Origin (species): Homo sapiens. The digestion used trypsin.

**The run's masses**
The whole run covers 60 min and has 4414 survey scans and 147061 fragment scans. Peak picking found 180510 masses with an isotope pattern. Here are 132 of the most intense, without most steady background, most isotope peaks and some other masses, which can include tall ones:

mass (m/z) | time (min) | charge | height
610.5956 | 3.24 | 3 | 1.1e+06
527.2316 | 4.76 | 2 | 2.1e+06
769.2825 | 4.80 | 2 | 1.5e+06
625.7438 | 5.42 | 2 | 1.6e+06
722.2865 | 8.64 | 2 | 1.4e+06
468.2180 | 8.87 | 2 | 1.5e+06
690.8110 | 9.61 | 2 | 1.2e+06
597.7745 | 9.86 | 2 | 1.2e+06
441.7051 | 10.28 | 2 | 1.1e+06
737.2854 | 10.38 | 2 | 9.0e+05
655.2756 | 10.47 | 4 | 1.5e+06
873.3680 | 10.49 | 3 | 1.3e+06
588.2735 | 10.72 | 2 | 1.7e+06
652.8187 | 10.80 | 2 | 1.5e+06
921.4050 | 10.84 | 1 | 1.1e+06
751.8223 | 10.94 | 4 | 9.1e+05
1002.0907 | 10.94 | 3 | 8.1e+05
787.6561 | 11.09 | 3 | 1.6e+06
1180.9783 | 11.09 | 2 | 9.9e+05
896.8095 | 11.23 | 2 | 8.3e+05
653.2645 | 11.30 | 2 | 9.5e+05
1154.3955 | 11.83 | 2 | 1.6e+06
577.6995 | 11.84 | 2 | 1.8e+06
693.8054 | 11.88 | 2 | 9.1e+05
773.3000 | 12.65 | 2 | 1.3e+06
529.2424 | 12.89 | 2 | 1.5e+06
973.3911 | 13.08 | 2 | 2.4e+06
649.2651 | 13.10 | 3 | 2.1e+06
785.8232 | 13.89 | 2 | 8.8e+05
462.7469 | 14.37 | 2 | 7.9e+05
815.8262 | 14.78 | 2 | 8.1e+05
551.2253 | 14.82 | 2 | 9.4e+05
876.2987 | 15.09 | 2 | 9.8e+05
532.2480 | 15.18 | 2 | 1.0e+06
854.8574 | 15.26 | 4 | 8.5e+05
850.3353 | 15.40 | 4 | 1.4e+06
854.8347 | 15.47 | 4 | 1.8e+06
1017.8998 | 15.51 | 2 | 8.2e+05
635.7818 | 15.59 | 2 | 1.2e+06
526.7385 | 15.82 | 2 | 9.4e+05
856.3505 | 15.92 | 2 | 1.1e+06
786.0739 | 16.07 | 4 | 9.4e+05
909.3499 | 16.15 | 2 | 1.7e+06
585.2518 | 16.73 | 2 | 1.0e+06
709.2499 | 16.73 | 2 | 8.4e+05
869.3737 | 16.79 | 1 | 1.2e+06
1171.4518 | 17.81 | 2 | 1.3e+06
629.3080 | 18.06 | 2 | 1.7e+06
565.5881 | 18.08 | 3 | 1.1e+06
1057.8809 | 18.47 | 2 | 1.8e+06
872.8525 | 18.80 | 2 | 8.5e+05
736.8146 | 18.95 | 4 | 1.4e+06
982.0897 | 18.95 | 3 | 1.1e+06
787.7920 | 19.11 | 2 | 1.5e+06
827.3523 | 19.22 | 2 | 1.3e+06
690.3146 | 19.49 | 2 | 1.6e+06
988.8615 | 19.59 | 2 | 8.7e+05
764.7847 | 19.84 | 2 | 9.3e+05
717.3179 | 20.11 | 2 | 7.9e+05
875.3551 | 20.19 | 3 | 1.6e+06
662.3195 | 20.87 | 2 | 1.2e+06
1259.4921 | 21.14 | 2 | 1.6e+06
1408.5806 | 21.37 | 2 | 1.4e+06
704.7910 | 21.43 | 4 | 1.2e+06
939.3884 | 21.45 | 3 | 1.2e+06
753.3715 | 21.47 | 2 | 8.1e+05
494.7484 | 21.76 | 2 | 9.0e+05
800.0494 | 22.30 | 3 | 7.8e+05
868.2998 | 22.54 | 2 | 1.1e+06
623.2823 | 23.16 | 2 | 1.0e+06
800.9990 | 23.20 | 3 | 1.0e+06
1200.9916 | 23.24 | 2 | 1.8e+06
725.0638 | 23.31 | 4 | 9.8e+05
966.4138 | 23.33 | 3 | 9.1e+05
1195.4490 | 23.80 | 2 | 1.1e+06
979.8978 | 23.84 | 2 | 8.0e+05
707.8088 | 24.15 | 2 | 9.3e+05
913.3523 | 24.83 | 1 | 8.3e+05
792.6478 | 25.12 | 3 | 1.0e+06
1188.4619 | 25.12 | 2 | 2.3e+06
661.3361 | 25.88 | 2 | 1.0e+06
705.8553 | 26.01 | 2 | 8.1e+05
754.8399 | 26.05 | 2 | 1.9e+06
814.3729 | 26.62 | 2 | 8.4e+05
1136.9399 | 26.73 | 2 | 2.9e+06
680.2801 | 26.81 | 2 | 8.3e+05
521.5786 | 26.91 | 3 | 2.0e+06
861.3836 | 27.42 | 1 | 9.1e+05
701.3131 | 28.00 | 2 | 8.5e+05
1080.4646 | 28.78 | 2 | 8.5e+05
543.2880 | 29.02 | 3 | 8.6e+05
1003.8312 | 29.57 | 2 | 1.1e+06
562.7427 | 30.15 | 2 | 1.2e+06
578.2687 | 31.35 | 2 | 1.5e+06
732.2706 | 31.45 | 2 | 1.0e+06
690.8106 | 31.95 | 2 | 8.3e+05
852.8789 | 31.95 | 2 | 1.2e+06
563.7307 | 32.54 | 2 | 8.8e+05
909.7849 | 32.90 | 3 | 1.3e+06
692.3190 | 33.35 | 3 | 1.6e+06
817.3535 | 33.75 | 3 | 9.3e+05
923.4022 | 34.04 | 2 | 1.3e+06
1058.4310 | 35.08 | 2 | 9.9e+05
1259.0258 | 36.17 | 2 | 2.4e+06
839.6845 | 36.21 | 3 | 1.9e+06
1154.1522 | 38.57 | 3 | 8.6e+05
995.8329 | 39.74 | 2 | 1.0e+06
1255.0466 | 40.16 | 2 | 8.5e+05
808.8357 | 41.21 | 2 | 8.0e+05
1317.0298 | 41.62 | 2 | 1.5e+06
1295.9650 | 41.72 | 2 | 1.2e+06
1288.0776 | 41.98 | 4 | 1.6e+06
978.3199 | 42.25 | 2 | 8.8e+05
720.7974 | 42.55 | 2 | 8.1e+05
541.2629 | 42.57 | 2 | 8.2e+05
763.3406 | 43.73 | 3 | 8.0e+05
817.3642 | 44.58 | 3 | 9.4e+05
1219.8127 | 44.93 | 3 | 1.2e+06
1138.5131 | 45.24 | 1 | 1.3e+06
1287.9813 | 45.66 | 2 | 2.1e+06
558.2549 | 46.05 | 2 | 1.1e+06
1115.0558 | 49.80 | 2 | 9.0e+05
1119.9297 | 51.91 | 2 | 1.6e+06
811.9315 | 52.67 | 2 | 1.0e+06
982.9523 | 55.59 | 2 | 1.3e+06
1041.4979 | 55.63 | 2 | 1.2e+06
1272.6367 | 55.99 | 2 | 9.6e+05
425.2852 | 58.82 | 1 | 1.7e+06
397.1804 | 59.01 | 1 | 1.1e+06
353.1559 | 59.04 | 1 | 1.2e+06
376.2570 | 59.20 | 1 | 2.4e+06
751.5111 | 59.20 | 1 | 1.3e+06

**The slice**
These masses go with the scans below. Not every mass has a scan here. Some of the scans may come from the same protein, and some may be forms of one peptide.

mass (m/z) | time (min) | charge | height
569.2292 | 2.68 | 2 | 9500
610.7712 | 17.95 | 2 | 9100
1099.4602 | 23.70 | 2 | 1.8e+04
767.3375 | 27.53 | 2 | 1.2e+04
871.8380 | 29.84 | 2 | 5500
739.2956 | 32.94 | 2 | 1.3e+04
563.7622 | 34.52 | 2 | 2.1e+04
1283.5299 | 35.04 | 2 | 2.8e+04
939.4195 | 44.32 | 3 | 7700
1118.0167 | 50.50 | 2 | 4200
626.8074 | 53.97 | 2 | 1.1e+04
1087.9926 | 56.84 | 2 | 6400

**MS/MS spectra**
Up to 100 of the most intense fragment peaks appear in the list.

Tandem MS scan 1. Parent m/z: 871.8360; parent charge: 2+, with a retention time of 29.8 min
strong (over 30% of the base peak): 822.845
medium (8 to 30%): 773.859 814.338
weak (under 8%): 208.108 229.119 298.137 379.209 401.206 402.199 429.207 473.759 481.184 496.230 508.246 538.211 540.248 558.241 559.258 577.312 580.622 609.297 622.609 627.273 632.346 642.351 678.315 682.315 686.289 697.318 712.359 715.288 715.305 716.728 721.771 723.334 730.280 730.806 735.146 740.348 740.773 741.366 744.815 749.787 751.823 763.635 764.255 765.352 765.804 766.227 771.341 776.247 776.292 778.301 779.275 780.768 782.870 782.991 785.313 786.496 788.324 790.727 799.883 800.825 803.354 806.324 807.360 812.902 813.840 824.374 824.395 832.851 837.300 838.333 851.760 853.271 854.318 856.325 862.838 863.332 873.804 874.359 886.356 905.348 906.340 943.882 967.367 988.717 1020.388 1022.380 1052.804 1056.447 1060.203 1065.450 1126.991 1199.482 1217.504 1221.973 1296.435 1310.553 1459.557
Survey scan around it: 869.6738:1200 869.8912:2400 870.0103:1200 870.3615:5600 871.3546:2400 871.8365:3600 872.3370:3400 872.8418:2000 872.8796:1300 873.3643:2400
Likeliest peptide: GKNEES[+79.9663]LES[+79.9663]TEGFR, almost certain
Protein: Calcineurin-binding protein cabin-1 (CABIN1, Q9Y6J0)
Annotation: 379.21: y3+; 429.21: b4+; 508.25: y4+; 540.25: b5-H2O+; 558.24: b5+; 609.30: y5+; 627.27: b6-H3PO4+; 678.32: y6-H3PO4+; 730.28: y12-H3PO4++; 740.35: b7-H3PO4+; 776.29: y6+; 779.28: y12++; 807.36: y7-H3PO4+; 822.85: precursor-H3PO4++; 838.33: b7+; 862.84: precursor-H2O++; 863.33: precursor-NH3++; 905.35: y7+; 967.37: b8+; 1296.44: y10-H2O+; 1459.56: y12-H3PO4+

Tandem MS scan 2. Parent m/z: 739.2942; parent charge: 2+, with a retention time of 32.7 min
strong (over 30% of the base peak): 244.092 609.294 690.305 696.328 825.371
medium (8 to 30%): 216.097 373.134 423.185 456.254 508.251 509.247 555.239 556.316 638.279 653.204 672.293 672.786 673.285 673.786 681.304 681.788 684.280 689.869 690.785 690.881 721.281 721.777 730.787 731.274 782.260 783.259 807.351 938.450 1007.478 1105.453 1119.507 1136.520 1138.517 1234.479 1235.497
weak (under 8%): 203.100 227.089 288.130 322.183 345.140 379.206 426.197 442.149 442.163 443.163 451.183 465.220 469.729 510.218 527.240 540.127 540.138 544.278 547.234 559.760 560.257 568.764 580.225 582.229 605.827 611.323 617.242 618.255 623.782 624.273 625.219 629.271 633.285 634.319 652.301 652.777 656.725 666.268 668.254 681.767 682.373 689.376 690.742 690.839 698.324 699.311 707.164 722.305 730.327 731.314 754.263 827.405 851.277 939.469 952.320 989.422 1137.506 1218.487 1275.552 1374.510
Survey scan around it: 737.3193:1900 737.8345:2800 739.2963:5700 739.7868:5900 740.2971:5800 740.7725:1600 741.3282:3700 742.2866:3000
Relative to scan 1, this peptide measures about 265.08 Da lighter. The peaks in common include scan 1's y3+, y4+ and y5+.
Likeliest peptide: NEES[+79.9663]LESTEGFR, almost certain
Protein: Calcineurin-binding protein cabin-1 (CABIN1, Q9Y6J0)
Annotation: 216.10: a2+; 244.09: b2+; 322.18: y2+; 345.14: a3+; 373.13: b3+; 379.21: y3+; 469.73: y8++; 508.25: y4+; 540.14: b4+; 555.24: b5-H3PO4+; 568.76: y10-H3PO4++; 609.29: y5+; 633.29: y11-H3PO4++; 684.28: b6-H3PO4+; 690.31: precursor-H3PO4++; 696.33: y6+; 730.79: precursor-NH3++; 754.26: a6+; 782.26: b6+; 807.35: y7-H2O+; 825.37: y7+; 851.28: b7-H2O+; 938.45: y8+; 952.32: b8-H2O+; 1007.48: y9-H3PO4+; 1105.45: y9+; 1136.52: y10-H3PO4+; 1234.48: y10+

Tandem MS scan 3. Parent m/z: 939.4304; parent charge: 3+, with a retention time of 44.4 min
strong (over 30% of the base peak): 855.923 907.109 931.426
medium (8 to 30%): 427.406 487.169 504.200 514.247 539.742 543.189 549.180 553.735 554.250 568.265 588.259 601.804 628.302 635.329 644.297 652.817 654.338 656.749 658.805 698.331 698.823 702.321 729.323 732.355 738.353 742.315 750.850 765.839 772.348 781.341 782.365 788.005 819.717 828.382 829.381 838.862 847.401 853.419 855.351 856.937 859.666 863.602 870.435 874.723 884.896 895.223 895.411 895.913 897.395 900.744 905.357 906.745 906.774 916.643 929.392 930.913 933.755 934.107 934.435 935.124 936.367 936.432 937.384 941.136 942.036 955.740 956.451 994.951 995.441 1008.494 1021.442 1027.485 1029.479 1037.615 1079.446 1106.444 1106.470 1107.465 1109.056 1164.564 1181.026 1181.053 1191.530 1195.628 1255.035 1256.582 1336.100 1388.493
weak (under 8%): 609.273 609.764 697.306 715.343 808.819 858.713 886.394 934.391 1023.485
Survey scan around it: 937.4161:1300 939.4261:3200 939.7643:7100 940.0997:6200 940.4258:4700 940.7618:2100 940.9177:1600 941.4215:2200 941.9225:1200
Likeliest peptide: RYSDKY[+79.9663]NVPISSADIAQNQEFYK, about even; RY[+79.9663]SDKYNVPISSADIAQNQEFYK, less likely; RYS[+79.9663]DKYNVPISSADIAQNQEFYK, less likely
The peaks do not settle the modification site.
Protein: Forkhead box protein P1 (FOXP1, Q9H334)
Annotation (first sequence): 504.20: b7++; 514.25: y8++; 553.74: b8++; 628.30: y10++; 658.81: b10++; 697.31: y5-NH3+; 698.33: y12-H2O++; 698.82: y12-NH3++; 702.32: b11++; 750.85: y13++; 772.35: b13-H2O++; 781.34: b13++; 828.38: y6+; 838.86: b14++; 847.40: y15-NH3++; 855.92: y15++; 886.39: b15-H2O++; 895.41: b15++; 895.91: b15++ isotope; 906.77: precursor-H3PO4+++; 930.91: b16++; 933.76: precursor-NH3+++; 956.45: y7+; 994.95: b17++; 1027.49: y8+; 1106.47: b8+; 1107.47: b8+ isotope

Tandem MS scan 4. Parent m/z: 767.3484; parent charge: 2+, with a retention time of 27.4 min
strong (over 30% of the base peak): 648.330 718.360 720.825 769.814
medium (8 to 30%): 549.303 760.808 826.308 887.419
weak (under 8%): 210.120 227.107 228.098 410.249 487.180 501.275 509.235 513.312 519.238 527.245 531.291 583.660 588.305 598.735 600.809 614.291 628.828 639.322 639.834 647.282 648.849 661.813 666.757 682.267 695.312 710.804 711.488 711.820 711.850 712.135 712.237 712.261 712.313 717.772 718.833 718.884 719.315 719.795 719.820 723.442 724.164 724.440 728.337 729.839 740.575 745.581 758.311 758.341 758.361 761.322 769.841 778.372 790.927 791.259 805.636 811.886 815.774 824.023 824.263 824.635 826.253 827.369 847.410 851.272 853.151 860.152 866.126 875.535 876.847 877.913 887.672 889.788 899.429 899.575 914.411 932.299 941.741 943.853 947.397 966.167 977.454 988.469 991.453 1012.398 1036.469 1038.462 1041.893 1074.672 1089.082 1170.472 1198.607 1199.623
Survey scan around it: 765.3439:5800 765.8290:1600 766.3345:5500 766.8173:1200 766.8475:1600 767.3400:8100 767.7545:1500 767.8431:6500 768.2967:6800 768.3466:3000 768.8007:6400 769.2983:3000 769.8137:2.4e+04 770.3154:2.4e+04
Likeliest peptide: GT[+79.9663]PPLTPSDSPQTR, highly likely
Protein: Zinc finger CCHC domain-containing protein 8 (ZCCHC8, Q6NZY4)
Annotation: 501.28: y4+; 549.30: b6-H3PO4+; 588.31: y5+; 639.32: y12-H2O++; 647.28: b6+; 648.33: y12++; 718.36: precursor-H3PO4++; 729.84: y13-H2O++; 758.34: precursor-H2O++; 887.42: y8+; 988.47: y9+; 1198.61: y11+

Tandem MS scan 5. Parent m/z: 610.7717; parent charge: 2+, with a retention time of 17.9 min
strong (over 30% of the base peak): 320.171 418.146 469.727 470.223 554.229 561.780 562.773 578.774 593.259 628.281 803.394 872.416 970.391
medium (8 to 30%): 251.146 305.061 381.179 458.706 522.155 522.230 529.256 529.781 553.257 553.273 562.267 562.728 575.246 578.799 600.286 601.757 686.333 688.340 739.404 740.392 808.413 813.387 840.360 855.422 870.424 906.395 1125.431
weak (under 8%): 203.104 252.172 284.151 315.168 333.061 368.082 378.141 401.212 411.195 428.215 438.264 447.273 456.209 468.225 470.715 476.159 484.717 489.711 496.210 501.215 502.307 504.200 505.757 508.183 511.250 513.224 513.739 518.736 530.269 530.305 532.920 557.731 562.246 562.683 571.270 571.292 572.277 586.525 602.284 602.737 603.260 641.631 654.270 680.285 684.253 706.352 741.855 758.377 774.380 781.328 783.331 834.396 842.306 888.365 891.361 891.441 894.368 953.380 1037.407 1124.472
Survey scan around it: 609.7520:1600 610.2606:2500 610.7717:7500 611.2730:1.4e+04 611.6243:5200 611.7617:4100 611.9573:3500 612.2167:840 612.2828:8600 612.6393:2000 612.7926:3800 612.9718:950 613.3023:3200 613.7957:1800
Likeliest peptide: IHS[+79.9663]PIPDM[+15.9949]SK, almost certain
Protein: Zinc finger CCHC domain-containing protein 8 (ZCCHC8, Q6NZY4)
Annotation: 251.15: b2+; 320.17: b3-H3PO4+; 378.14: int(S[+79.9663]PI); 381.18: y3+; 418.15: b3+; 496.21: y4+; 522.23: y9-CH4SO++; 529.26: y5-CH4SO+; 530.31: b5-H3PO4+; 554.23: y9++; 561.78: precursor-H3PO4++; 575.25: y5-H2O+; 578.77: precursor-CH4SO++; 593.26: y5+; 600.29: a5+; 601.76: precursor-H2O++; 628.28: b5+; 688.34: y6-H2O+; 706.35: y6+; 803.39: y7+; 840.36: b7+; 872.42: y8-H3PO4+; 906.40: y8-CH4SO+; 953.38: y8-NH3+; 970.39: y8+

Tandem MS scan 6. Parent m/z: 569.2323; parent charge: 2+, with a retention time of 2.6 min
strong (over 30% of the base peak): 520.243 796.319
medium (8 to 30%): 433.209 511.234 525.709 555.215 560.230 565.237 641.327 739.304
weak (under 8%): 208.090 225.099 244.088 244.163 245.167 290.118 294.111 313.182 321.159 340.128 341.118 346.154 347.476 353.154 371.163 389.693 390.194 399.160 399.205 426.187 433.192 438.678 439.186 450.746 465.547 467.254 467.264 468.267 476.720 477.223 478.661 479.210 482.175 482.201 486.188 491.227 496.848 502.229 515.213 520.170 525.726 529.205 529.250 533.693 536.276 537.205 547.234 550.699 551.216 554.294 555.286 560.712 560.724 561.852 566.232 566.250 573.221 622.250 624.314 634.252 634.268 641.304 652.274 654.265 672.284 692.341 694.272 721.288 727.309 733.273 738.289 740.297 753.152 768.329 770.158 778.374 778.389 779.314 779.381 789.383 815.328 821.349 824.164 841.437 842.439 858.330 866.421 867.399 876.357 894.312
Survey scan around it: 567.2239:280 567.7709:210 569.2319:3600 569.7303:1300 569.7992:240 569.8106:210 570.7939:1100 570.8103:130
Likeliest peptide: SSSHSSPGS[+79.9663]PK, almost certain
Protein: Zinc finger CCHC domain-containing protein 8 (ZCCHC8, Q6NZY4)
Annotation: 225.10: int(SH); 244.16: y2+; 313.18: y3-H3PO4+; 371.16: a4+; 389.69: y8-H3PO4++; 399.16: b4+; 433.21: y9-H3PO4++; 438.68: y8++; 467.26: y5-H3PO4+; 476.72: y10-H3PO4++; 482.20: y9++; 486.19: b5+; 520.24: precursor-H3PO4++; 525.71: y10++; 547.23: y5-H2O+; 554.29: y6-H3PO4+; 555.22: b6-H2O+; 560.23: precursor-H2O++; 560.72: precursor-NH3++; 565.24: y5+; 573.22: b6+; 634.25: y6-H2O+; 641.33: y7-H3PO4+; 652.27: y6+; 721.29: y7-H2O+; 727.31: b8+; 739.30: y7+; 778.39: y8-H3PO4+; 796.32: b9-H3PO4+; 876.36: y8+; 894.31: b9+

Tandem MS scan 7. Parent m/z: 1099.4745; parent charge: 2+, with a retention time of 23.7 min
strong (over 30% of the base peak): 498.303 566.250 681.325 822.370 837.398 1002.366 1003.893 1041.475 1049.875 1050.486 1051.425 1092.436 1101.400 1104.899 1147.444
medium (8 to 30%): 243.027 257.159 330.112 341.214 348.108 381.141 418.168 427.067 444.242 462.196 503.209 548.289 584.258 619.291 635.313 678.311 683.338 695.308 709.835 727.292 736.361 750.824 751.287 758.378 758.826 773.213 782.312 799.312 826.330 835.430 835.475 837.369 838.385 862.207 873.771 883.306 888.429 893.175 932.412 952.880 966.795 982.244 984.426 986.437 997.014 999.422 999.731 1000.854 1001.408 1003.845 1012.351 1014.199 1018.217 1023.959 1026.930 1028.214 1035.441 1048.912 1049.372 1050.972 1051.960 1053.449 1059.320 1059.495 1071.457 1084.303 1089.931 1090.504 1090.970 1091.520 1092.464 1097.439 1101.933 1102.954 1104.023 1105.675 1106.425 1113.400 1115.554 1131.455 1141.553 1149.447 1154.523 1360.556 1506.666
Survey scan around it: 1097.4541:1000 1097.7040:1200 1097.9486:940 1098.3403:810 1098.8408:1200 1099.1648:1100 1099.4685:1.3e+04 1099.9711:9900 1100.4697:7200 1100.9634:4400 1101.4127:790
Likeliest peptide: KSEAGHASS[+79.9663]PDSEVTSLC[+57.0215]QK, about even; KSEAGHAS[+79.9663]SPDSEVTSLC[+57.0215]QK, less likely; KSEAGHASSPDS[+79.9663]EVTSLC[+57.0215]QK, less likely
The peaks do not settle the modification site.
Protein: Zinc finger CCHC domain-containing protein 8 (ZCCHC8, Q6NZY4)
Annotation (first sequence): 257.16: y2-H2O+; 418.17: y3-NH3+; 548.29: y4+; 635.31: y5+; 681.33: b7+; 736.36: y6+; 782.31: b15++; 835.43: y7+; 837.40: b9-H3PO4+; 986.44: y19-H3PO4++; 1026.93: y19-NH3++; 1035.44: y19++; 1050.49: precursor-H3PO4++; 1090.97: precursor-NH3++; 1147.44: b11+

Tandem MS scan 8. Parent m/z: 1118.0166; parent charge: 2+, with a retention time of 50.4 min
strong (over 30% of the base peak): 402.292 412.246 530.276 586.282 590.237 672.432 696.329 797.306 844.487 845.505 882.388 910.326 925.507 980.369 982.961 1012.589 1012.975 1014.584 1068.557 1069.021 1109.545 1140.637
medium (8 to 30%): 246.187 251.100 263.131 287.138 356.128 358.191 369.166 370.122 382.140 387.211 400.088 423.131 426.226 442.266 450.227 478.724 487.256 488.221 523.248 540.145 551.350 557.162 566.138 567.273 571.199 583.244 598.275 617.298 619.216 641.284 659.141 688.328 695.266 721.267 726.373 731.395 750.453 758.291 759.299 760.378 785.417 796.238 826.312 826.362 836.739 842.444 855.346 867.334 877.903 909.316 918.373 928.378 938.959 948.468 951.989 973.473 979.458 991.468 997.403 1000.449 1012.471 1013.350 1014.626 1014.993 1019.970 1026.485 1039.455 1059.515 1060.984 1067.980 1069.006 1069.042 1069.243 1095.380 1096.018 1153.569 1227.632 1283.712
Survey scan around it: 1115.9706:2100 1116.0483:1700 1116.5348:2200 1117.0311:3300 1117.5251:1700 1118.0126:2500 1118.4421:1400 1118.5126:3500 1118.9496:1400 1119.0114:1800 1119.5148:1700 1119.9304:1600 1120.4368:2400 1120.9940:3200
Likeliest peptide: LPTDAS[+79.9663]EDADQPAGDSAILLR, more likely than not; LPT[+79.9663]DASEDADQPAGDSAILLR, less likely
The peaks do not settle the modification site.
Protein: Coiled-coil domain-containing protein 22 (CCDC22, O60826)
Annotation (first sequence): 567.27: b6-H3PO4+; 672.43: y6+; 696.33: b7-H3PO4+; 844.49: y8+; 882.39: b9-H3PO4+; 909.32: b8+; 980.37: b9+; 997.40: b10-H3PO4+; 1012.47: y20-H3PO4++; 1012.59: y10+; 1069.02: precursor-H3PO4++; 1095.38: b10+; 1140.64: y11+

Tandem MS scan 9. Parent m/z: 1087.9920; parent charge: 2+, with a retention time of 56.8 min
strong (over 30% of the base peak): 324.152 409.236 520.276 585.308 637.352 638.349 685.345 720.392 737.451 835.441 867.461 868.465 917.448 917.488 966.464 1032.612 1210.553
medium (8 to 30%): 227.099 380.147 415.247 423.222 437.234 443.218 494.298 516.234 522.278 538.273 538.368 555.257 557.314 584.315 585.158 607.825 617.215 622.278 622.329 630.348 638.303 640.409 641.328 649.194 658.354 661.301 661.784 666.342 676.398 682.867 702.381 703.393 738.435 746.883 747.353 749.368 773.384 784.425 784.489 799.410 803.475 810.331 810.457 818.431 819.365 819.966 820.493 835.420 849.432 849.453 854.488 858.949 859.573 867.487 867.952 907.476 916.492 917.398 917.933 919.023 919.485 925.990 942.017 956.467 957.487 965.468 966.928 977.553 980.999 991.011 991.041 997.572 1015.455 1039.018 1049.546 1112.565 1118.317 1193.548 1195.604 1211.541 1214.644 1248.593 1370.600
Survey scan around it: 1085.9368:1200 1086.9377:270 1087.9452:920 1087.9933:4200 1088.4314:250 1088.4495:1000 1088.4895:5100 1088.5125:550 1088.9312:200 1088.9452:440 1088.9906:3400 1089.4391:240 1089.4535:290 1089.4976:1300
Likeliest peptide: FPPEITVT[+79.9663]PPT[+79.9663]PTLLS[+79.9663]PK, about even
Protein: Calcineurin-binding protein cabin-1 (CABIN1, Q9Y6J0), if the peptide is right
Annotation: 584.32: b5+; 640.41: y6-H3PO4+; 685.35: b6+; 737.45: y7-H3PO4+; 747.35: y13-H3PO4++; 784.43: b7+; 835.44: y7+; 867.46: b8-H3PO4+; 917.40: y15++; 965.47: y17-H3PO4++; 1039.02: precursor-H3PO4++; 1112.57: y10-H3PO4+; 1193.55: y10-NH3+; 1210.55: y10+

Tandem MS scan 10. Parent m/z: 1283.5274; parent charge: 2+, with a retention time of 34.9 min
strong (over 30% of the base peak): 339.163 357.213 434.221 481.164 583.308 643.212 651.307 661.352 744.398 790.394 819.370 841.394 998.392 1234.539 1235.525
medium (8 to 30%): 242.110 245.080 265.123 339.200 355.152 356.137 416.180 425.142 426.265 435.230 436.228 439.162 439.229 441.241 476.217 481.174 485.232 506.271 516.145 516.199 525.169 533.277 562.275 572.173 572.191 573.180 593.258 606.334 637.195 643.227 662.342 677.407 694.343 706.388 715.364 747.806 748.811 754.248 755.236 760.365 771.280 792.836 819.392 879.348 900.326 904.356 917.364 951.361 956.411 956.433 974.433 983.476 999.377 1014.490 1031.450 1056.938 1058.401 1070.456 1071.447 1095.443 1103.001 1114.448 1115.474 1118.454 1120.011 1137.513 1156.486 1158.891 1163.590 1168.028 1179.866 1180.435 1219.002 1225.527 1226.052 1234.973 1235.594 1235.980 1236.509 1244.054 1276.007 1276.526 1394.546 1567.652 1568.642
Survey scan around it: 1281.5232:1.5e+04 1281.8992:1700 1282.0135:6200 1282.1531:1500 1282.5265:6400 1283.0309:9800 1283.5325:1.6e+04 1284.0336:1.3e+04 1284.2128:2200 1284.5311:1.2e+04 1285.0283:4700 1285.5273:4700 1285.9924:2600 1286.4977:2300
Likeliest peptide: KLDPEEEDDS[+79.9663]FNNYEVQSEAK, highly likely
Protein: Calcineurin-binding protein cabin-1 (CABIN1, Q9Y6J0)
Annotation: 339.20: b3-H2O+; 357.21: b3+; 416.18: int(QSEA); 434.22: y4+; 583.31: b5+; 661.35: y6+; 694.34: b6-H2O+; 790.39: y7+; 841.39: b7+; 956.41: b8+; 1058.40: b17-NH3++; 1071.45: b9+; 1234.54: precursor-H3PO4++

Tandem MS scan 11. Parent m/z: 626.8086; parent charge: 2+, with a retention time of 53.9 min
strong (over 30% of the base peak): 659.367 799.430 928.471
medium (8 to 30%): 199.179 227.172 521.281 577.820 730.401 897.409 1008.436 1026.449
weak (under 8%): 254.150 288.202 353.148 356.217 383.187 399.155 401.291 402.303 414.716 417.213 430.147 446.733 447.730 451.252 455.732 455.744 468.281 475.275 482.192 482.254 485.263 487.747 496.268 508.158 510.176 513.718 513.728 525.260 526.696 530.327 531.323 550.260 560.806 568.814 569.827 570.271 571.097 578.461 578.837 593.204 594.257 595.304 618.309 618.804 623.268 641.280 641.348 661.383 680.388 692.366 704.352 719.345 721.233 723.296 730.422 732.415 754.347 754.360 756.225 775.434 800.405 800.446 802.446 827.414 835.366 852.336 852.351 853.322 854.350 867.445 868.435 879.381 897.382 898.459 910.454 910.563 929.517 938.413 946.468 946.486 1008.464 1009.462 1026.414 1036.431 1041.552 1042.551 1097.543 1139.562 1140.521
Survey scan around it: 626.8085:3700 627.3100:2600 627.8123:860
Likeliest peptide: LIES[+79.9663]AEELIR, almost certain
Protein: DnaJ homolog subfamily C member 3 (DNAJC3, Q13217)
Annotation: 199.18: a2+; 227.17: b2+; 288.20: y2+; 356.22: b3+; 401.29: y3+; 485.26: int(EELI); 496.27: b5-H3PO4+; 513.73: y8++; 521.28: y9-H3PO4++; 530.33: y4+; 570.27: y9++; 577.82: precursor-H3PO4++; 594.26: b5+; 659.37: y5+; 723.30: b6+; 730.40: y6+; 754.36: b7-H3PO4+; 799.43: y7-H3PO4+; 852.34: b7+; 867.45: b8-H3PO4+; 879.38: y7-H2O+; 897.41: y7+; 928.47: y8-H3PO4+; 1008.44: y8-H2O+; 1026.45: y8+; 1041.55: y9-H3PO4+

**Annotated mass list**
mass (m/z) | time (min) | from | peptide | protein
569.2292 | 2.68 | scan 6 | SSSHSSPGS[+79.9663]PK | ZCCHC8
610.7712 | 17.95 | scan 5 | IHS[+79.9663]PIPDM[+15.9949]SK | ZCCHC8
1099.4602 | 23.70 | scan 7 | KSEAGHASS[+79.9663]PDSEVTSLC[+57.0215]QK (site uncertain) | ZCCHC8
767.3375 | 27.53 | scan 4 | GT[+79.9663]PPLTPSDSPQTR | ZCCHC8
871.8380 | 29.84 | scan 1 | GKNEES[+79.9663]LES[+79.9663]TEGFR | CABIN1
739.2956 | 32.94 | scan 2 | NEES[+79.9663]LESTEGFR | CABIN1
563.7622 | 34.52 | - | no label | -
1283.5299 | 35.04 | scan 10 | KLDPEEEDDS[+79.9663]FNNYEVQSEAK | CABIN1
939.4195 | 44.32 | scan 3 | RYSDKY[+79.9663]NVPISSADIAQNQEFYK (site uncertain) | FOXP1
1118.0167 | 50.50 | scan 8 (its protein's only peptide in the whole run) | LPTDAS[+79.9663]EDADQPAGDSAILLR (site uncertain) | CCDC22 (rests on one peptide)
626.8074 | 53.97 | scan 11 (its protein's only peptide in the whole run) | LIES[+79.9663]AEELIR | DNAJC3 (rests on one peptide)
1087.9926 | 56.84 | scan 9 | FPPEITVT[+79.9663]PPT[+79.9663]PTLLS[+79.9663]PK (only a guess) | CABIN1, if the peptide is right

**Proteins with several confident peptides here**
- Scans 1, 2 and 10: 3 peptides of Calcineurin-binding protein cabin-1 (CABIN1, Q9Y6J0). These scans cover residues 424-444 and 1434-1447 of its 2220 residues. Scan 9 may belong here too.
- Scans 4, 5, 6 and 7: 4 peptides of Zinc finger CCHC domain-containing protein 8 (ZCCHC8, Q6NZY4). These scans cover residues 419-429, 491-504, 590-609 and 656-665 of its 707 residues.